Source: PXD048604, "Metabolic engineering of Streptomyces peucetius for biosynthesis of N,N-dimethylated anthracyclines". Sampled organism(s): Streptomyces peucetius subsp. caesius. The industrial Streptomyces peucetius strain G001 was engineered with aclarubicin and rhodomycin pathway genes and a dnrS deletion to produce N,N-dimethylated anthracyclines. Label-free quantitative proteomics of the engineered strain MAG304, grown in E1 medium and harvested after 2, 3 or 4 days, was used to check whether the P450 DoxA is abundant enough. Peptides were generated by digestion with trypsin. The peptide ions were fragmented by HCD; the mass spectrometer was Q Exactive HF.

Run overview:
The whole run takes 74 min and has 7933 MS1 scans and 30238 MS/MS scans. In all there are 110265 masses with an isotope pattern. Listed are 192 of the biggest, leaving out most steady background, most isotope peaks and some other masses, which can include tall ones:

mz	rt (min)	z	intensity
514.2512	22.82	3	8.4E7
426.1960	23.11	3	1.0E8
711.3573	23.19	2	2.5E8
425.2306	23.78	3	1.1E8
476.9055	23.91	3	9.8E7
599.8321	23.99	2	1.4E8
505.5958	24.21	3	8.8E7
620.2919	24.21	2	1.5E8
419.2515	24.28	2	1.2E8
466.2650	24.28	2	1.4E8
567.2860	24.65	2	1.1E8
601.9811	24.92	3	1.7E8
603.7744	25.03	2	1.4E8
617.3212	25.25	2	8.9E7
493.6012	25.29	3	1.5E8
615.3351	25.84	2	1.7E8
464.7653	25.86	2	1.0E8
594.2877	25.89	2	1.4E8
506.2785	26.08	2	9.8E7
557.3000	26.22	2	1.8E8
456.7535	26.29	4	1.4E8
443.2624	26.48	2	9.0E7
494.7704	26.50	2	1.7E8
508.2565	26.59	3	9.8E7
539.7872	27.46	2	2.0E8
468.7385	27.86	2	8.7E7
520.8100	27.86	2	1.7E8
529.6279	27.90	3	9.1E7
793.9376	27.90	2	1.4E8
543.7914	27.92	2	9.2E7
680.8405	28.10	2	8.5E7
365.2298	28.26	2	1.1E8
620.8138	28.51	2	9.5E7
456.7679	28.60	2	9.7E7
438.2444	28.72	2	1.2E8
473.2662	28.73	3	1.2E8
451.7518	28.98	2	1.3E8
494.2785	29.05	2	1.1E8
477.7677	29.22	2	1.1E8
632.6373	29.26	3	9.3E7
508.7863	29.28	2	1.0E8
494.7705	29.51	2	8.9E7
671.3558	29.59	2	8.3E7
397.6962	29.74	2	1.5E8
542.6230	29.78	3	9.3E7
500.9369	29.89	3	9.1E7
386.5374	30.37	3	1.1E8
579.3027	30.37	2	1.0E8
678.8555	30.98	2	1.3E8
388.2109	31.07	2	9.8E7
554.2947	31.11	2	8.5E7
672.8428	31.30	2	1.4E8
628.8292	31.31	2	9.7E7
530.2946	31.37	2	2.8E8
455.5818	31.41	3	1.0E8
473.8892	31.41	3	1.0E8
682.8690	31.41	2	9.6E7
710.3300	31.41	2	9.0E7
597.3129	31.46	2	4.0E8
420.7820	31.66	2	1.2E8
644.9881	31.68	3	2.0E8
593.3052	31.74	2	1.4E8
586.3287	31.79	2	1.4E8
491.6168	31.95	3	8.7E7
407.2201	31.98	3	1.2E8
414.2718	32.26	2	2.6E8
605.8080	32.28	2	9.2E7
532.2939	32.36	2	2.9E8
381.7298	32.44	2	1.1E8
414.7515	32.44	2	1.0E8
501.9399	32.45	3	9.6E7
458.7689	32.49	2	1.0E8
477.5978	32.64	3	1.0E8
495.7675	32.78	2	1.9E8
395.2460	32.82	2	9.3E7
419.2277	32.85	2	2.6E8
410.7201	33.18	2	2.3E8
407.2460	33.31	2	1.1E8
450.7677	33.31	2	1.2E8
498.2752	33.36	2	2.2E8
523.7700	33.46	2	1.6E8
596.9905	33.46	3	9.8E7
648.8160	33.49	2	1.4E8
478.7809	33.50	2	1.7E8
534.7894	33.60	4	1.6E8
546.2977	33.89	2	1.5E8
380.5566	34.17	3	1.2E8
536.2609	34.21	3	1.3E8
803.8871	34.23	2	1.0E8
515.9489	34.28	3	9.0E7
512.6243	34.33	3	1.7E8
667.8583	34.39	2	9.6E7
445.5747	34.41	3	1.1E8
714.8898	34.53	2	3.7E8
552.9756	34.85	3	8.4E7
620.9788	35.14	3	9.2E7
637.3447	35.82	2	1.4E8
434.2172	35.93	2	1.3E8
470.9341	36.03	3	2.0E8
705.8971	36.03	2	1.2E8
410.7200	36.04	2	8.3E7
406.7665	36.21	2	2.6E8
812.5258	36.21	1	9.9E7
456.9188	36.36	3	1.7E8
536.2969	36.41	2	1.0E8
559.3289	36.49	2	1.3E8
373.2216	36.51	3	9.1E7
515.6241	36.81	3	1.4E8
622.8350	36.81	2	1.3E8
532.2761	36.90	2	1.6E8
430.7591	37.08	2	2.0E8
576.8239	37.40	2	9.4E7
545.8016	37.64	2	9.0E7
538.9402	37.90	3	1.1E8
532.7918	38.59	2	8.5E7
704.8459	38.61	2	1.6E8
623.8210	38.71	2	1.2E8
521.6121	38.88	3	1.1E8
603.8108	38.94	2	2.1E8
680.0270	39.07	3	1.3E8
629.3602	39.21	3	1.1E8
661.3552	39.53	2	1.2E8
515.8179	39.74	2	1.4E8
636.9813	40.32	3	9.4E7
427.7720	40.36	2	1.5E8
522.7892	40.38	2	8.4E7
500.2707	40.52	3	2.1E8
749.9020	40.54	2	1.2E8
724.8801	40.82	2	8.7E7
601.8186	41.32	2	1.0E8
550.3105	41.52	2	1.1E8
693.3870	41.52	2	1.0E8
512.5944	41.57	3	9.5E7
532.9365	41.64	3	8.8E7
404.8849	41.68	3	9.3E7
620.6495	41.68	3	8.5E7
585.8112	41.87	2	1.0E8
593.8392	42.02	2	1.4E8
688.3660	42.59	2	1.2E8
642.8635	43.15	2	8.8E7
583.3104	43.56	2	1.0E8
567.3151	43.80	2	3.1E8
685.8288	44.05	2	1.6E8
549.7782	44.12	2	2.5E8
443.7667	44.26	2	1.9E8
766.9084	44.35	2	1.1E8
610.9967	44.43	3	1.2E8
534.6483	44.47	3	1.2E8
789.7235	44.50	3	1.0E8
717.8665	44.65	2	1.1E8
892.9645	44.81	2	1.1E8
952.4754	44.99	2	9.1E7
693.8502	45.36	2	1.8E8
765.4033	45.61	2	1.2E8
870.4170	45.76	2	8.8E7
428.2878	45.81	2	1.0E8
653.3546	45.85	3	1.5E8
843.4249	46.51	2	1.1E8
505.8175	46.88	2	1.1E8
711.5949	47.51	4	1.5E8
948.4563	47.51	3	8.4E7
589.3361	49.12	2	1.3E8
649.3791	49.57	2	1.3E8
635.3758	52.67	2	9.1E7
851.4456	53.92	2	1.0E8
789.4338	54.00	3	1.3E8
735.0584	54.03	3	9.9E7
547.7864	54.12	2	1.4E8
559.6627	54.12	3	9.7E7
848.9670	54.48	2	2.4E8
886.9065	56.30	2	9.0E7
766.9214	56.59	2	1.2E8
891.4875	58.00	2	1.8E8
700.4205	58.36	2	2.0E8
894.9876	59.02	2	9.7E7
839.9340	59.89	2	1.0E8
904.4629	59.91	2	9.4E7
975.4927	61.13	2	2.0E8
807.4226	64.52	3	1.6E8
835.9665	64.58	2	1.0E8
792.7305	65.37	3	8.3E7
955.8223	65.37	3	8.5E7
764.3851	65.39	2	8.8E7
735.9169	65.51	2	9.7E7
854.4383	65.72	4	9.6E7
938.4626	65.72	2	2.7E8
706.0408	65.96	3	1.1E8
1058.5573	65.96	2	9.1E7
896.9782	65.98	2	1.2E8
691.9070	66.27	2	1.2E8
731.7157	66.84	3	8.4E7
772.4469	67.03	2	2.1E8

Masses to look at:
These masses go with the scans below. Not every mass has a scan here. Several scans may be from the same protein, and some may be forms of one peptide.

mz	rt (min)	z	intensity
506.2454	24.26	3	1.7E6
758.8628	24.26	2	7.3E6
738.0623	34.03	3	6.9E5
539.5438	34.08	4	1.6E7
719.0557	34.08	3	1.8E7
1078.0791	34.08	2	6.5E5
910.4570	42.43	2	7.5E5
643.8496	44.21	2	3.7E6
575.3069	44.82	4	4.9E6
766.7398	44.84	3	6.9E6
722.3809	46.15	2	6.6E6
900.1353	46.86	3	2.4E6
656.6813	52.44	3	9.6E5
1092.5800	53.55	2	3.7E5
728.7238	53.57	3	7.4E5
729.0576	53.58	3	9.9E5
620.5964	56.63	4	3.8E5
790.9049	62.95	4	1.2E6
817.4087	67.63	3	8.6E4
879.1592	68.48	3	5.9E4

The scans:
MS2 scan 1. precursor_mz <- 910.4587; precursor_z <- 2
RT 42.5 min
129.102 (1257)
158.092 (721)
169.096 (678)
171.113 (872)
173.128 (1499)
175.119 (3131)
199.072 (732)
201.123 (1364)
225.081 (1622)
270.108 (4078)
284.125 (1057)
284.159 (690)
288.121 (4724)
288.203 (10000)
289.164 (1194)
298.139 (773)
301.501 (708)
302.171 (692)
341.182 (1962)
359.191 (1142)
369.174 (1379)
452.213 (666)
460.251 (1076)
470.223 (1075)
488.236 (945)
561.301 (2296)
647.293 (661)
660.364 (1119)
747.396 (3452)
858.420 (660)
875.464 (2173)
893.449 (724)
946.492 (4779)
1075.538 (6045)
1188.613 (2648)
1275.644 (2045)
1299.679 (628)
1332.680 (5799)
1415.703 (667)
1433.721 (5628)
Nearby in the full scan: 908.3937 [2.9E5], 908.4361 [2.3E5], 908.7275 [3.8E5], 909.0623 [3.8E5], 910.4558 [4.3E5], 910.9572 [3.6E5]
Sequence: ADTVTGSLEAQSVTGDLR [99%]
Marked peaks: y2 = 288.203, y10 = 1075.538, y13 = 1332.680, y14 = 1433.721, y9 = 946.492, b3 = 288.121, b3-18 = 270.108, y7 = 747.396, y1 = 175.119, y11 = 1188.613, y5 = 561.301, y8 = 875.464, y12 = 1275.644, internal TV-28 = 173.128, b4-18 = 369.174, internal TV = 201.123, internal TVTG = 359.191, y6 = 660.364, y4 = 460.251, b5-18 = 470.223, b5 = 488.236, y1-17 = 158.092, internal TVT = 302.171, internal TVT-18 = 284.159, y14-18 = 1415.703, y8-17 = 858.420

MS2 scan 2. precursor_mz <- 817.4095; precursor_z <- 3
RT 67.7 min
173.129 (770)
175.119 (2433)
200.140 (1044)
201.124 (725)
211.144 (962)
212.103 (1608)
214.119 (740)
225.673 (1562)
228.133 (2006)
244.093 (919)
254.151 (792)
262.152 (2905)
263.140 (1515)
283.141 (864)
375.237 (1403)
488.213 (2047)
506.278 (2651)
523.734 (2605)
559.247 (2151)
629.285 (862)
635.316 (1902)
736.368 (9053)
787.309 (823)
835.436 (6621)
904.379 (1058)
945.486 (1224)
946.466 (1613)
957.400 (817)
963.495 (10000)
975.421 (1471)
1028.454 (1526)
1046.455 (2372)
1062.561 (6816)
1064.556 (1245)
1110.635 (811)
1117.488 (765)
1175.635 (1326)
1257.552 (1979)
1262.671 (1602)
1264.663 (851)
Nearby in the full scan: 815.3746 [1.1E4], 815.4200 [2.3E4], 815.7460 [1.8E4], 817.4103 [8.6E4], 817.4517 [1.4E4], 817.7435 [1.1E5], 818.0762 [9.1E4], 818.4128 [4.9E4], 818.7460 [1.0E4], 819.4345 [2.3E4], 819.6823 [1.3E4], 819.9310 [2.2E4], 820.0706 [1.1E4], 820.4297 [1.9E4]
Sequence: AGDGSMANTVAAAASLVQVTEMLSR [99%]
Marked peaks: y8 = 963.495, y6 = 736.368, y9 = 1062.561, y7 = 835.436, y2 = 262.152, y4 = 506.278, y1 = 175.119, b12 = 1046.455, internal VQ = 228.133, b15-18 = 1257.552, y5 = 635.316, y8-17 = 946.466, y11 = 1262.671, b12-18 = 1028.454, b11 = 975.421, y3 = 375.237, y10 = 1175.635, y8-18 = 945.486, b10 = 904.379, internal VQ-28 = 200.140, b3 = 244.093, b9-18 = 787.309, b11-18 = 957.400, internal TV-28 = 173.129, b13 = 1117.488, internal AAA = 214.119, internal TV = 201.124

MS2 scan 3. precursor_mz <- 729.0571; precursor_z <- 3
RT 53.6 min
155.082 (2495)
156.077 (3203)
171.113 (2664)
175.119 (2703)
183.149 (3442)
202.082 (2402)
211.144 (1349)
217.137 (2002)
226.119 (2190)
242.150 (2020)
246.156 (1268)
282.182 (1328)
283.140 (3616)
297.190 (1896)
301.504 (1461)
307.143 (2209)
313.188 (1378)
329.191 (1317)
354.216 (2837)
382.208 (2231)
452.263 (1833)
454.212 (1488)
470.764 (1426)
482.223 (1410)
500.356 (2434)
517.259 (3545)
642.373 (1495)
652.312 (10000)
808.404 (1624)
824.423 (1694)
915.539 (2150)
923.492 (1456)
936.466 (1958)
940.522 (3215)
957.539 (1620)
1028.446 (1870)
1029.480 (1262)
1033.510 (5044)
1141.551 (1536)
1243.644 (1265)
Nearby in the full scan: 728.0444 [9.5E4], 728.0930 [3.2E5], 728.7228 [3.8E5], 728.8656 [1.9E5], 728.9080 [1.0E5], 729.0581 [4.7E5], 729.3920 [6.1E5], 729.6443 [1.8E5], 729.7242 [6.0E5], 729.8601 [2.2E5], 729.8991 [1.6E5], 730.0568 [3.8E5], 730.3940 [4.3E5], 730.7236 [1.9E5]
Sequence: ALQQASGSVVPLPGAGVPTFC[Carbamidomethyl]K isolated at M+1 [90%]
Marked peaks: y5 = 652.312, y10 = 1033.510, internal PGAG = 283.140, y10^2 = 517.259, internal PGAGV = 382.208, y2 = 307.143, internal PGA = 226.119, y9 = 936.466, b9-18 = 824.423, y7 = 808.404, y3 = 454.212, b10-18 = 923.492, b3 = 313.188, y12 = 1243.644

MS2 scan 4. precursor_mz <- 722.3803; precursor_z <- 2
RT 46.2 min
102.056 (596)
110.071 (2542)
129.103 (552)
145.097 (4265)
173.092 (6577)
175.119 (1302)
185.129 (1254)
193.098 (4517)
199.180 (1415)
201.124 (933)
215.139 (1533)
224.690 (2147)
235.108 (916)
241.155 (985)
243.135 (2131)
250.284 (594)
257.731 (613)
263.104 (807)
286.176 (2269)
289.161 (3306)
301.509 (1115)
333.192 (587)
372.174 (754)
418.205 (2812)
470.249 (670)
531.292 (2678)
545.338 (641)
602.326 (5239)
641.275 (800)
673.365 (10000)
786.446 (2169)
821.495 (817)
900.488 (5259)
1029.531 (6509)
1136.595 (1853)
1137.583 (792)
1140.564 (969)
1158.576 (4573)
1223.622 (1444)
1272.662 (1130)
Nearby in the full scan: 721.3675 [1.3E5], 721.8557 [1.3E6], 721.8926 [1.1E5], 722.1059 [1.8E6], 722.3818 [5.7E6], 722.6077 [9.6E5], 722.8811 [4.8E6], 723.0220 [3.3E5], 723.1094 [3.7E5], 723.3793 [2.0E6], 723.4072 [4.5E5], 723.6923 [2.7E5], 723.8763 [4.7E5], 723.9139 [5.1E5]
Sequence: TALEENLAAIEGGR [85%]; TALEENLAALEGGR [15%]
The sequence fits with Ile and with Leu.
Marked peaks for the leading candidate: y7 = 673.365, b2 = 173.092, y10 = 1029.531, y9 = 900.488, y6 = 602.326, y11 = 1158.576, a2 = 145.097, y3 = 289.161, y4 = 418.205, y5 = 531.292, b3 = 286.176, y8 = 786.446, internal LE = 243.135, internal LE-28 = 215.139, y1 = 175.119, internal AL = 185.129, y11-18 = 1140.564, b6-17 = 641.275, b11-18 = 1137.583, internal LEE = 372.174, Imm-E = 102.056

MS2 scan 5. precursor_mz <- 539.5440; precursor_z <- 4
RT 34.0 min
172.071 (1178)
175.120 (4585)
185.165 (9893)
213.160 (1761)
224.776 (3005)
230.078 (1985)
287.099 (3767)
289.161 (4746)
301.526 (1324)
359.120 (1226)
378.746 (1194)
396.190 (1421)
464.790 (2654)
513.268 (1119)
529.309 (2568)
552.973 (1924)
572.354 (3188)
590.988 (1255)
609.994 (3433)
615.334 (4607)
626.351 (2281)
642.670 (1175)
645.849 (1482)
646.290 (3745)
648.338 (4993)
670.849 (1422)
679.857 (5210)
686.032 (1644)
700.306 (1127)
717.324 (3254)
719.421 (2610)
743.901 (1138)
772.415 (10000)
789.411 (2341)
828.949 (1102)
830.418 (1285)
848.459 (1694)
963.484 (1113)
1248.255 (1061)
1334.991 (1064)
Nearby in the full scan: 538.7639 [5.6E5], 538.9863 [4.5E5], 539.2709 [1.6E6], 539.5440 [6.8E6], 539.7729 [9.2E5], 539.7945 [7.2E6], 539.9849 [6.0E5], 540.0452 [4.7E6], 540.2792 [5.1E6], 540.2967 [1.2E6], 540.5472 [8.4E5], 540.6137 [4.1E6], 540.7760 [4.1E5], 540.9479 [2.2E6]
Sequence: VLDGNLGKEGDEATGVAVVRR [99%]
Marked peaks: y15^2 = 772.415, a2 = 185.165, y13^2 = 679.857, y19^3 = 648.338, y12^2 = 615.334, y1 = 175.120, internal DGN = 287.099, y18^3 = 609.994, y9^2 = 464.790, y10^2 = 529.309, y16^3 = 552.973, b2 = 213.160, y20^3 = 686.032, y13-18^2 = 670.849, y17^3 = 590.988, y7^2 = 378.746, internal GN = 172.071, y14^2 = 743.901, y19-17^2 = 963.484, y16^2 = 828.949

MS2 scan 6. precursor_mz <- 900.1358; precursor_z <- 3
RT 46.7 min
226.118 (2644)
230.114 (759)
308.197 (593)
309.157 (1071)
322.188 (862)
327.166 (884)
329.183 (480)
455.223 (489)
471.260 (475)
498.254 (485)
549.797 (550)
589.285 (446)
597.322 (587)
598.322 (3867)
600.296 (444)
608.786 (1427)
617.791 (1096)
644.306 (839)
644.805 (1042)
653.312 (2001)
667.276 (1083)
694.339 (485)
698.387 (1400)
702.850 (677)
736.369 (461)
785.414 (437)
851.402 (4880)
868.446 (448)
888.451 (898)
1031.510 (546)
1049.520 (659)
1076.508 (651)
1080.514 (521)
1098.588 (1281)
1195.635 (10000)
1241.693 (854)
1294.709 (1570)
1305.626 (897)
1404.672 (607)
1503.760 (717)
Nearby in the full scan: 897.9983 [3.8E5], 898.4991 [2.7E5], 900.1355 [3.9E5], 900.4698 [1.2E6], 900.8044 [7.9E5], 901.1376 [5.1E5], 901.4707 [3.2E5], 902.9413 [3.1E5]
Sequence: AIHAGNTADPQTGAVVPPIYQVSTYK [99%]
Marked peaks: y10 = 1195.635, b9 = 851.402, y10^2 = 598.322, internal PQ = 226.118, b14^2 = 653.312, y11 = 1294.709, b13-18^2 = 608.786, internal PPIYQV = 698.387, y9 = 1098.588, b13^2 = 617.791, internal PQT-18 = 309.157, b14-17^2 = 644.805, y7 = 888.451, b14 = 1305.626, internal PQT = 327.166, b3 = 322.188, b14-18^2 = 644.306, internal QT = 230.114, b16 = 1503.760, b15^2 = 702.850, b11 = 1076.508, b15 = 1404.672, internal PPI = 308.197, y5 = 597.322, y9^2 = 549.797, internal PQTGA = 455.223, y4 = 498.254, b15-17^2 = 694.339, internal TGAV = 329.183, internal PPIY = 471.260, b8 = 736.369, b12^2 = 589.285

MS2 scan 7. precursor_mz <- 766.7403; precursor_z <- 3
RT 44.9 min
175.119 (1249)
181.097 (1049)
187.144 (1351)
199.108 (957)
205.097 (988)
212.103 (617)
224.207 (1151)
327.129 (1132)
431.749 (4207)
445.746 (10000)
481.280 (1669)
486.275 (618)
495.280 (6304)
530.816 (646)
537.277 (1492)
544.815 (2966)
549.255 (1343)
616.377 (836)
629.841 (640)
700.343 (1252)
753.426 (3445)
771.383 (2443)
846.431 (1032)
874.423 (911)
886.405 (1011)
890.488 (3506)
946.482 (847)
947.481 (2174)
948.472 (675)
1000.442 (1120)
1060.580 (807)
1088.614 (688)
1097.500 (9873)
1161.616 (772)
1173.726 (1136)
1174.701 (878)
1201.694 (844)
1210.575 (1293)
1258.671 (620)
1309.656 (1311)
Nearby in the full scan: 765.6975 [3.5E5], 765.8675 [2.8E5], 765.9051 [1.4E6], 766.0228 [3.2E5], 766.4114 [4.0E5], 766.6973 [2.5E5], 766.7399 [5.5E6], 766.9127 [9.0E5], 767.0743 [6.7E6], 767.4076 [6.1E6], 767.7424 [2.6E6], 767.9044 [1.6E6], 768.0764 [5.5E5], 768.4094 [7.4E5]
Sequence: TLLRPGDHVVIPNDAYGGTFR [99%]
Marked peaks: b8^2 = 445.746, y10 = 1097.500, b9^2 = 495.280, b8 = 890.488, b7 = 753.426, b10^2 = 544.815, y7 = 771.383, y5 = 537.277, a2 = 187.144, y10^2 = 549.255, y12 = 1309.656, y11 = 1210.575, y6 = 700.343, y1 = 175.119, internal PND = 327.129, y9 = 1000.442, y8 = 886.405, b11 = 1201.694, b10 = 1088.614, b9-18^2 = 486.275, internal PN = 212.103

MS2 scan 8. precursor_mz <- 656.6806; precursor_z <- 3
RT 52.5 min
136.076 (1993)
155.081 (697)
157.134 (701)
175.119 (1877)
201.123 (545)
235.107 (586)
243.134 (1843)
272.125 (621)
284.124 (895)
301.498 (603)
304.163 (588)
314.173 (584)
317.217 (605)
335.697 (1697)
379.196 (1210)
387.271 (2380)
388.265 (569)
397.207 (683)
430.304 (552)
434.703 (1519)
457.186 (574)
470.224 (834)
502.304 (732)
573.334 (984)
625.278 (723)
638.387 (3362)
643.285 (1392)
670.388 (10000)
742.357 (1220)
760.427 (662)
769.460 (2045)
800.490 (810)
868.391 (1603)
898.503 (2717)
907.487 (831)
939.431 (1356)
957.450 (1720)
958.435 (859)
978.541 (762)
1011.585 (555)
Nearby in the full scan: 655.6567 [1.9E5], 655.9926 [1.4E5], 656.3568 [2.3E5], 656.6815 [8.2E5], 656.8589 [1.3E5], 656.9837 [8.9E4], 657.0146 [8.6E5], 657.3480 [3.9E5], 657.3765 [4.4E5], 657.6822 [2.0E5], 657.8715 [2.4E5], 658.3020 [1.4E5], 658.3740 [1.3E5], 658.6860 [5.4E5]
Sequence: M[Oxidation]THASVVGSALEVPADLVR [99%]
Marked peaks: y6 = 670.388, y8 = 898.503, y3 = 387.271, y7 = 769.460, y1 = 175.119, internal LE = 243.134, b10 = 957.450, y6^2 = 335.697, b9-18 = 868.391, b9-18^2 = 434.703, b6 = 643.285, b10-18 = 939.431, b7 = 742.357, y5 = 573.334, internal PAD = 284.124, b10-18^2 = 470.224, y4 = 502.304, b6-18 = 625.278, internal EVPA = 397.207, internal ALE = 314.173, b4 = 457.186, y9 = 1011.585

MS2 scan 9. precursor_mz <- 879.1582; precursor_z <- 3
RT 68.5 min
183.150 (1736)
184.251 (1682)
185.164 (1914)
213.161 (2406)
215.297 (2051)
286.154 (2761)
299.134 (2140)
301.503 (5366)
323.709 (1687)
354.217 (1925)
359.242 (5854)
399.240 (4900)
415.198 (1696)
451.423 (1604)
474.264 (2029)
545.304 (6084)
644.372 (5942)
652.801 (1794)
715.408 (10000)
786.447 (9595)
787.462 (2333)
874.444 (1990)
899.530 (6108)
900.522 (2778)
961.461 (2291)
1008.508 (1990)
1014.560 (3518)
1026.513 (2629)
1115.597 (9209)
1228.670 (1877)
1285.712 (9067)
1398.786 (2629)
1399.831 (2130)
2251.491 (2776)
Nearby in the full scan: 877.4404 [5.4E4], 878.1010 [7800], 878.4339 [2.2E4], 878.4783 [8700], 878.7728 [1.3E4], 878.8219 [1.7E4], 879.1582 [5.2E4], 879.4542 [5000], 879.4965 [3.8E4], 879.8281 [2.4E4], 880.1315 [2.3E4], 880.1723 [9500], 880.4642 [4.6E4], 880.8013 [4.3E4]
Sequence: VIWVETPSNPLLGITDIAAVADIAR isolated at M+1 [99%]
Marked peaks: y7 = 715.408, y8 = 786.447, y11 = 1115.597, y13 = 1285.712, y9 = 899.530, y5 = 545.304, y6 = 644.372, y3 = 359.242, b3 = 399.240, y10 = 1014.560, internal WV = 286.154, b9 = 1026.513, y14 = 1398.786, b2 = 213.161, internal PSN = 299.134, y4 = 474.264, b9-18 = 1008.508, a2 = 185.164, y12 = 1228.670, internal WVE = 415.198

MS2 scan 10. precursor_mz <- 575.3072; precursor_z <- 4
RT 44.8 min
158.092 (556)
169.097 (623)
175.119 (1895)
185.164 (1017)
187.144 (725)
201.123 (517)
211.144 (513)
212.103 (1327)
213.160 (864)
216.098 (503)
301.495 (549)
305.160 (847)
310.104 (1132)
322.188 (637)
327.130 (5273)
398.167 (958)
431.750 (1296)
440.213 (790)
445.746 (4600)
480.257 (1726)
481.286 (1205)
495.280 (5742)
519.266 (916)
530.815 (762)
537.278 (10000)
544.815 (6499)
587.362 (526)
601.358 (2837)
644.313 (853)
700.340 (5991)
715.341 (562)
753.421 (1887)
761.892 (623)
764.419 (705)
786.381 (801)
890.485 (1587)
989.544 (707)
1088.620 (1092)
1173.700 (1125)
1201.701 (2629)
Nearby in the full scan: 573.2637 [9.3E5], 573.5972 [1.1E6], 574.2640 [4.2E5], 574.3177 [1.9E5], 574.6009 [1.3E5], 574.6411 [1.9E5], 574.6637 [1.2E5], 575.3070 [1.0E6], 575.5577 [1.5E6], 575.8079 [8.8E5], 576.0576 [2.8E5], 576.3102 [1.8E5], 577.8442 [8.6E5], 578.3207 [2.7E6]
Same neutral mass as scan 7, in a different charge state and at about the same time. Shared peaks include scan 7's b8^2, b9^2, b10, b10^2, b11, y1, y5 and y6.
Sequence: TLLRPGDHVVIPNDAYGGTFR [99%]
Marked peaks: y5 = 537.278, b10^2 = 544.815, y6 = 700.340, b9^2 = 495.280, internal PND = 327.130, b8^2 = 445.746, b11^2 = 601.358, b11 = 1201.701, y1 = 175.119, b7 = 753.421, y4 = 480.257, b8 = 890.485, internal PN = 212.103, b10 = 1088.620, internal VI-28 = 185.164, internal PNDA = 398.167, y5-18 = 519.266, internal VI = 213.160, y2-17 = 305.160, internal IPND = 440.213, a2 = 187.144, b9 = 989.544, b14^2 = 764.419, y2 = 322.188, y1-17 = 158.092, internal IP = 211.144, internal GGT = 216.098

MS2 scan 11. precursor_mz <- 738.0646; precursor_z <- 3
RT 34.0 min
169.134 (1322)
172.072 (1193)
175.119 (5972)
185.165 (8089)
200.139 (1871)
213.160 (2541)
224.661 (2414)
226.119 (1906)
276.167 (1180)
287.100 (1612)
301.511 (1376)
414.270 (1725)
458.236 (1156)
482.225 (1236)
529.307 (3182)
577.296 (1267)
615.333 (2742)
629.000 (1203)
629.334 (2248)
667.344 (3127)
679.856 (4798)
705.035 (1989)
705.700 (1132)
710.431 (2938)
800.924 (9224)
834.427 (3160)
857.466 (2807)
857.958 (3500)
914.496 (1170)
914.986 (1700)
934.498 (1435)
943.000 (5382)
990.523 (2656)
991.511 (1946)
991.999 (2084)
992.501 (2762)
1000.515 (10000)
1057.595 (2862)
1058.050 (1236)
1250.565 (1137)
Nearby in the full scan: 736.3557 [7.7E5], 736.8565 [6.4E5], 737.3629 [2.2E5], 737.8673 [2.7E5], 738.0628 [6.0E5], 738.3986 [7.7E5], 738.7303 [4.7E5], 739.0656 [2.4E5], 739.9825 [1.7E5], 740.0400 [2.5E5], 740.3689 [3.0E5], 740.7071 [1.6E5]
Sequence: VLDGNLGK[Carbamidomethyl]EGDEATGVAVVRR [40%]
Marked peaks: y19^2 = 1000.515, y15^2 = 800.924, a2 = 185.165, y1 = 175.119, y18^2 = 943.000, y13^2 = 679.856, y10^2 = 529.307, y19^3 = 667.344, y16^2 = 857.466, y19-17^2 13C = 992.501, y12^2 = 615.333, b2 = 213.160, y18^3 13C = 629.334, y19-17^2 = 991.999, y20^3 = 705.035, y19-18^2 = 991.511, internal DGN = 287.100, b5-17 = 482.225, y18^3 = 629.000, internal GN = 172.072, y17^2 = 914.496

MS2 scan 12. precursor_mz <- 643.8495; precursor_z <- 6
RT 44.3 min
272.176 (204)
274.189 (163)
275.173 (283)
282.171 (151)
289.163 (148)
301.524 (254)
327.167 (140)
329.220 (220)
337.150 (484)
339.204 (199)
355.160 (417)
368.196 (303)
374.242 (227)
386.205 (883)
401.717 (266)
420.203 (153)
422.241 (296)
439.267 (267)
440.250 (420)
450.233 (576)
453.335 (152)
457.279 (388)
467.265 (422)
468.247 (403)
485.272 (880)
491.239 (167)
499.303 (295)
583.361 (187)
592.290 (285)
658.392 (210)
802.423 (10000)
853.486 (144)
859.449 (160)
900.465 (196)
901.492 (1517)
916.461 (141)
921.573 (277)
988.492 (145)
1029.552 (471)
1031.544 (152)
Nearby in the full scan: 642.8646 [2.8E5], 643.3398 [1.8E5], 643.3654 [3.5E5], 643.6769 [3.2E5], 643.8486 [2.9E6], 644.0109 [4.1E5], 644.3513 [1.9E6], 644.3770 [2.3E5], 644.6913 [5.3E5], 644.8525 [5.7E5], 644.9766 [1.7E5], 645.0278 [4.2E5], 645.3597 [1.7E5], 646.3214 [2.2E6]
Sequence: not identified

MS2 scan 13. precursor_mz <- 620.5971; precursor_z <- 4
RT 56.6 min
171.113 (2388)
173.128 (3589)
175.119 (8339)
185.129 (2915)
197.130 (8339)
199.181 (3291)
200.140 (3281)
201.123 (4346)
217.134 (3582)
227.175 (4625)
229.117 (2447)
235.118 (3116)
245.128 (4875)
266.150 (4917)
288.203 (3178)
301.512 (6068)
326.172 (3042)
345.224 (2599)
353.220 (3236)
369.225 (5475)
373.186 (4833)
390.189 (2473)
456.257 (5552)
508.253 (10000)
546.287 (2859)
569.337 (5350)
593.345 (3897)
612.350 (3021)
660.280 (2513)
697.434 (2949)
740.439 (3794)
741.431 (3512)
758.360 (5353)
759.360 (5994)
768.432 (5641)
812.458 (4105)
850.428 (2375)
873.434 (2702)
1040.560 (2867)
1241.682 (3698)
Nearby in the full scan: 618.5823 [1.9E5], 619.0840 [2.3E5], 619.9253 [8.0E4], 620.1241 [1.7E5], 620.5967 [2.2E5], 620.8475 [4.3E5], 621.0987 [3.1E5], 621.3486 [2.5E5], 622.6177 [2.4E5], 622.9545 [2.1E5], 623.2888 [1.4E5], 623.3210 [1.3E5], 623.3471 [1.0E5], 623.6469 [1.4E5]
Sequence: SSLQRPVPFQVSLDLDKLSPPR [90%]
Marked peaks: y1 = 175.119, b7 = 768.432, y4 = 456.257, y3 = 369.225, y5 = 569.337, internal PFQ = 373.186, y7 = 812.458, a7 = 740.439, y6 = 697.434, y9 = 1040.560

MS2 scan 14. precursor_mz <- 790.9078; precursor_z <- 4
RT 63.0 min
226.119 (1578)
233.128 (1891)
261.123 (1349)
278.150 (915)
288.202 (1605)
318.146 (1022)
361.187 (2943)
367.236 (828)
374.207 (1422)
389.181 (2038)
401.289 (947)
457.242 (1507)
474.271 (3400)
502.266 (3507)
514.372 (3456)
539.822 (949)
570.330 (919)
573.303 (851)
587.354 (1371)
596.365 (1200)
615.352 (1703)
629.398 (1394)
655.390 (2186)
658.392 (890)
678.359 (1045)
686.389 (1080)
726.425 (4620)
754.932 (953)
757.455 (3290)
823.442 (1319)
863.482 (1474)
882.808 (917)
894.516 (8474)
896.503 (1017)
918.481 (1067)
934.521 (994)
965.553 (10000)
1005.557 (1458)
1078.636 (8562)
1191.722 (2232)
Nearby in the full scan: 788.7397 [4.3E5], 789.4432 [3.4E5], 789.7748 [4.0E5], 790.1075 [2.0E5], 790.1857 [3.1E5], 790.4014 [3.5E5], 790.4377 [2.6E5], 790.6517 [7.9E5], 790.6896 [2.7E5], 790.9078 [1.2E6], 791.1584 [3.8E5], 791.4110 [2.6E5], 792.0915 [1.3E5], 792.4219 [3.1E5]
Sequence: no confident match

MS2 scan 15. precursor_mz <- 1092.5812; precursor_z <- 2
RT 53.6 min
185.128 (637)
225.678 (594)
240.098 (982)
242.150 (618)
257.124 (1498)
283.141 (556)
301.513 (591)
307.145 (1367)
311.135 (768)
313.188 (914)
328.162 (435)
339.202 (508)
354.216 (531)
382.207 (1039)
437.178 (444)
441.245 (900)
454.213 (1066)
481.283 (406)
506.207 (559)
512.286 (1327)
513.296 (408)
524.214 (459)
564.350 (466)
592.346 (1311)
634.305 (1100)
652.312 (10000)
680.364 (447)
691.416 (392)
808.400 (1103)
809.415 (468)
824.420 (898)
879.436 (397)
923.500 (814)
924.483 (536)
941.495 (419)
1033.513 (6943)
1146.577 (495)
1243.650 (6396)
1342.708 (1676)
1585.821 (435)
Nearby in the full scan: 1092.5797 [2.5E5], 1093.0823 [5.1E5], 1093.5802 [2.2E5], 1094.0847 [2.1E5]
Sequence: ALQQASGSVVPLPGAGVPTFC[Carbamidomethyl]K [99%]
Marked peaks: y5 = 652.312, y10 = 1033.513, y12 = 1243.650, y13 = 1342.708, internal QQ = 257.124, y2 = 307.145, b5 = 512.286, y7 = 808.400, y5-18 = 634.305, y3 = 454.213, internal PGAGV = 382.207, b3 = 313.188, b4 = 441.245, b9-18 = 824.420, b10-18 = 923.500, b2 = 185.128, internal LQ = 242.150, internal PTFC[Carbamidomethyl] = 506.207, internal PGAG = 283.141, b10-17 = 924.483, internal LPGA = 339.202, y11 = 1146.577, y3-17 = 437.178, internal QQA = 328.162, y16 = 1585.821, b10 = 941.495, y8 = 879.436

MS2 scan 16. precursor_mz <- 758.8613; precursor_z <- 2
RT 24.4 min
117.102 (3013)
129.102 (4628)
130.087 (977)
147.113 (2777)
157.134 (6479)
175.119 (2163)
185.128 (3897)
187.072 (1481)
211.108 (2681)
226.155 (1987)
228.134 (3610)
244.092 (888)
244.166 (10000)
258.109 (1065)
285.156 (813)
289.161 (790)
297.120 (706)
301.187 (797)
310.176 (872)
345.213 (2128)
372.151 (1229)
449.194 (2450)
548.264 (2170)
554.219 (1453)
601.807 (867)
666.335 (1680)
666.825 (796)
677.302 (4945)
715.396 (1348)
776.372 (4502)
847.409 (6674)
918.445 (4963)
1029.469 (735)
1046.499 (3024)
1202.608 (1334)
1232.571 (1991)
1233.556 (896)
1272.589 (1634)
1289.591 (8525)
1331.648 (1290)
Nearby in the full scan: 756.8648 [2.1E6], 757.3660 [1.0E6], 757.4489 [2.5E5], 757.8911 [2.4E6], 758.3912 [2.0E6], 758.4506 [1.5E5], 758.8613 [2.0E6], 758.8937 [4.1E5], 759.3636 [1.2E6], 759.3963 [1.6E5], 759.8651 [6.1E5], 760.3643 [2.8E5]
Sequence: VQGGEQAAVEVC[Carbamidomethyl]NR [99%]
Marked peaks: y12 = 1289.591, y7 = 847.409, y8 = 918.445, y5 = 677.302, y6 = 776.372, b2 = 228.134, y9 = 1046.499, b2-17 = 211.108, y3 = 449.194, y4 = 548.264, y1 = 175.119, y11 = 1232.571, internal GE = 187.072, internal QGGE = 372.151, internal EQ = 258.109, internal GGE = 244.092, b3 = 285.156, y2 = 289.161, y9-17 = 1029.469

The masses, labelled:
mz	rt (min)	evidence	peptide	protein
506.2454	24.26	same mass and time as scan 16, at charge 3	VQGGEQAAVEVC[Carbamidomethyl]NR	Cystathionine gamma-synthase (A0ABY6ID04)
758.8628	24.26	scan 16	VQGGEQAAVEVC[Carbamidomethyl]NR	Cystathionine gamma-synthase (A0ABY6ID04)
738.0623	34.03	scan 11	VLDGNLGK[Carbamidomethyl]EGDEATGVAVVRR (only a guess)	-
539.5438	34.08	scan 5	VLDGNLGKEGDEATGVAVVRR	-
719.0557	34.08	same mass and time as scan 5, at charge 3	VLDGNLGKEGDEATGVAVVRR	-
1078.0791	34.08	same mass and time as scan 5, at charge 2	VLDGNLGKEGDEATGVAVVRR	-
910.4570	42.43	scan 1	ADTVTGSLEAQSVTGDLR	-
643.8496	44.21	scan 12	unlabelled	-
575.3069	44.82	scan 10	TLLRPGDHVVIPNDAYGGTFR	Cystathionine gamma-synthase (A0ABY6ID04)
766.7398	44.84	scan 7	TLLRPGDHVVIPNDAYGGTFR	Cystathionine gamma-synthase (A0ABY6ID04)
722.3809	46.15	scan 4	TALEENLAAIEGGR	Cystathionine gamma-synthase (A0ABY6ID04)
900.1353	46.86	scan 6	AIHAGNTADPQTGAVVPPIYQVSTYK	Cystathionine gamma-synthase (A0ABY6ID04)
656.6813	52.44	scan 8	M[Oxidation]THASVVGSALEVPADLVR	Cystathionine gamma-synthase (A0ABY6ID04)
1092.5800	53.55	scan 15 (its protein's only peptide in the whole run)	ALQQASGSVVPLPGAGVPTFC[Carbamidomethyl]K	Tat pathway signal protein (A0ABY6IA41) (rests on one peptide)
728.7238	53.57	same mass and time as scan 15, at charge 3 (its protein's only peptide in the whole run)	ALQQASGSVVPLPGAGVPTFC[Carbamidomethyl]K	Tat pathway signal protein (A0ABY6IA41) (rests on one peptide)
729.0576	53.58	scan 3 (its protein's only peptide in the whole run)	ALQQASGSVVPLPGAGVPTFC[Carbamidomethyl]K isolated at M+1	Tat pathway signal protein (A0ABY6IA41) (rests on one peptide)
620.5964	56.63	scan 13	SSLQRPVPFQVSLDLDKLSPPR	-
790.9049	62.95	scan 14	unlabelled	-
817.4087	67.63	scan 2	AGDGSMANTVAAAASLVQVTEMLSR	-
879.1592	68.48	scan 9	VIWVETPSNPLLGITDIAAVADIAR isolated at M+1	Cystathionine gamma-synthase (A0ABY6ID04)

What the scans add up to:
- Scans 4, 6, 7, 8, 9, 10 and 16: 6 peptides of Cystathionine gamma-synthase (OGH68_23175, A0ABY6ID04). These scans cover residues 14-39, 61-74, 92-112, 146-170, 310-323 and 346-364 of its 384 residues.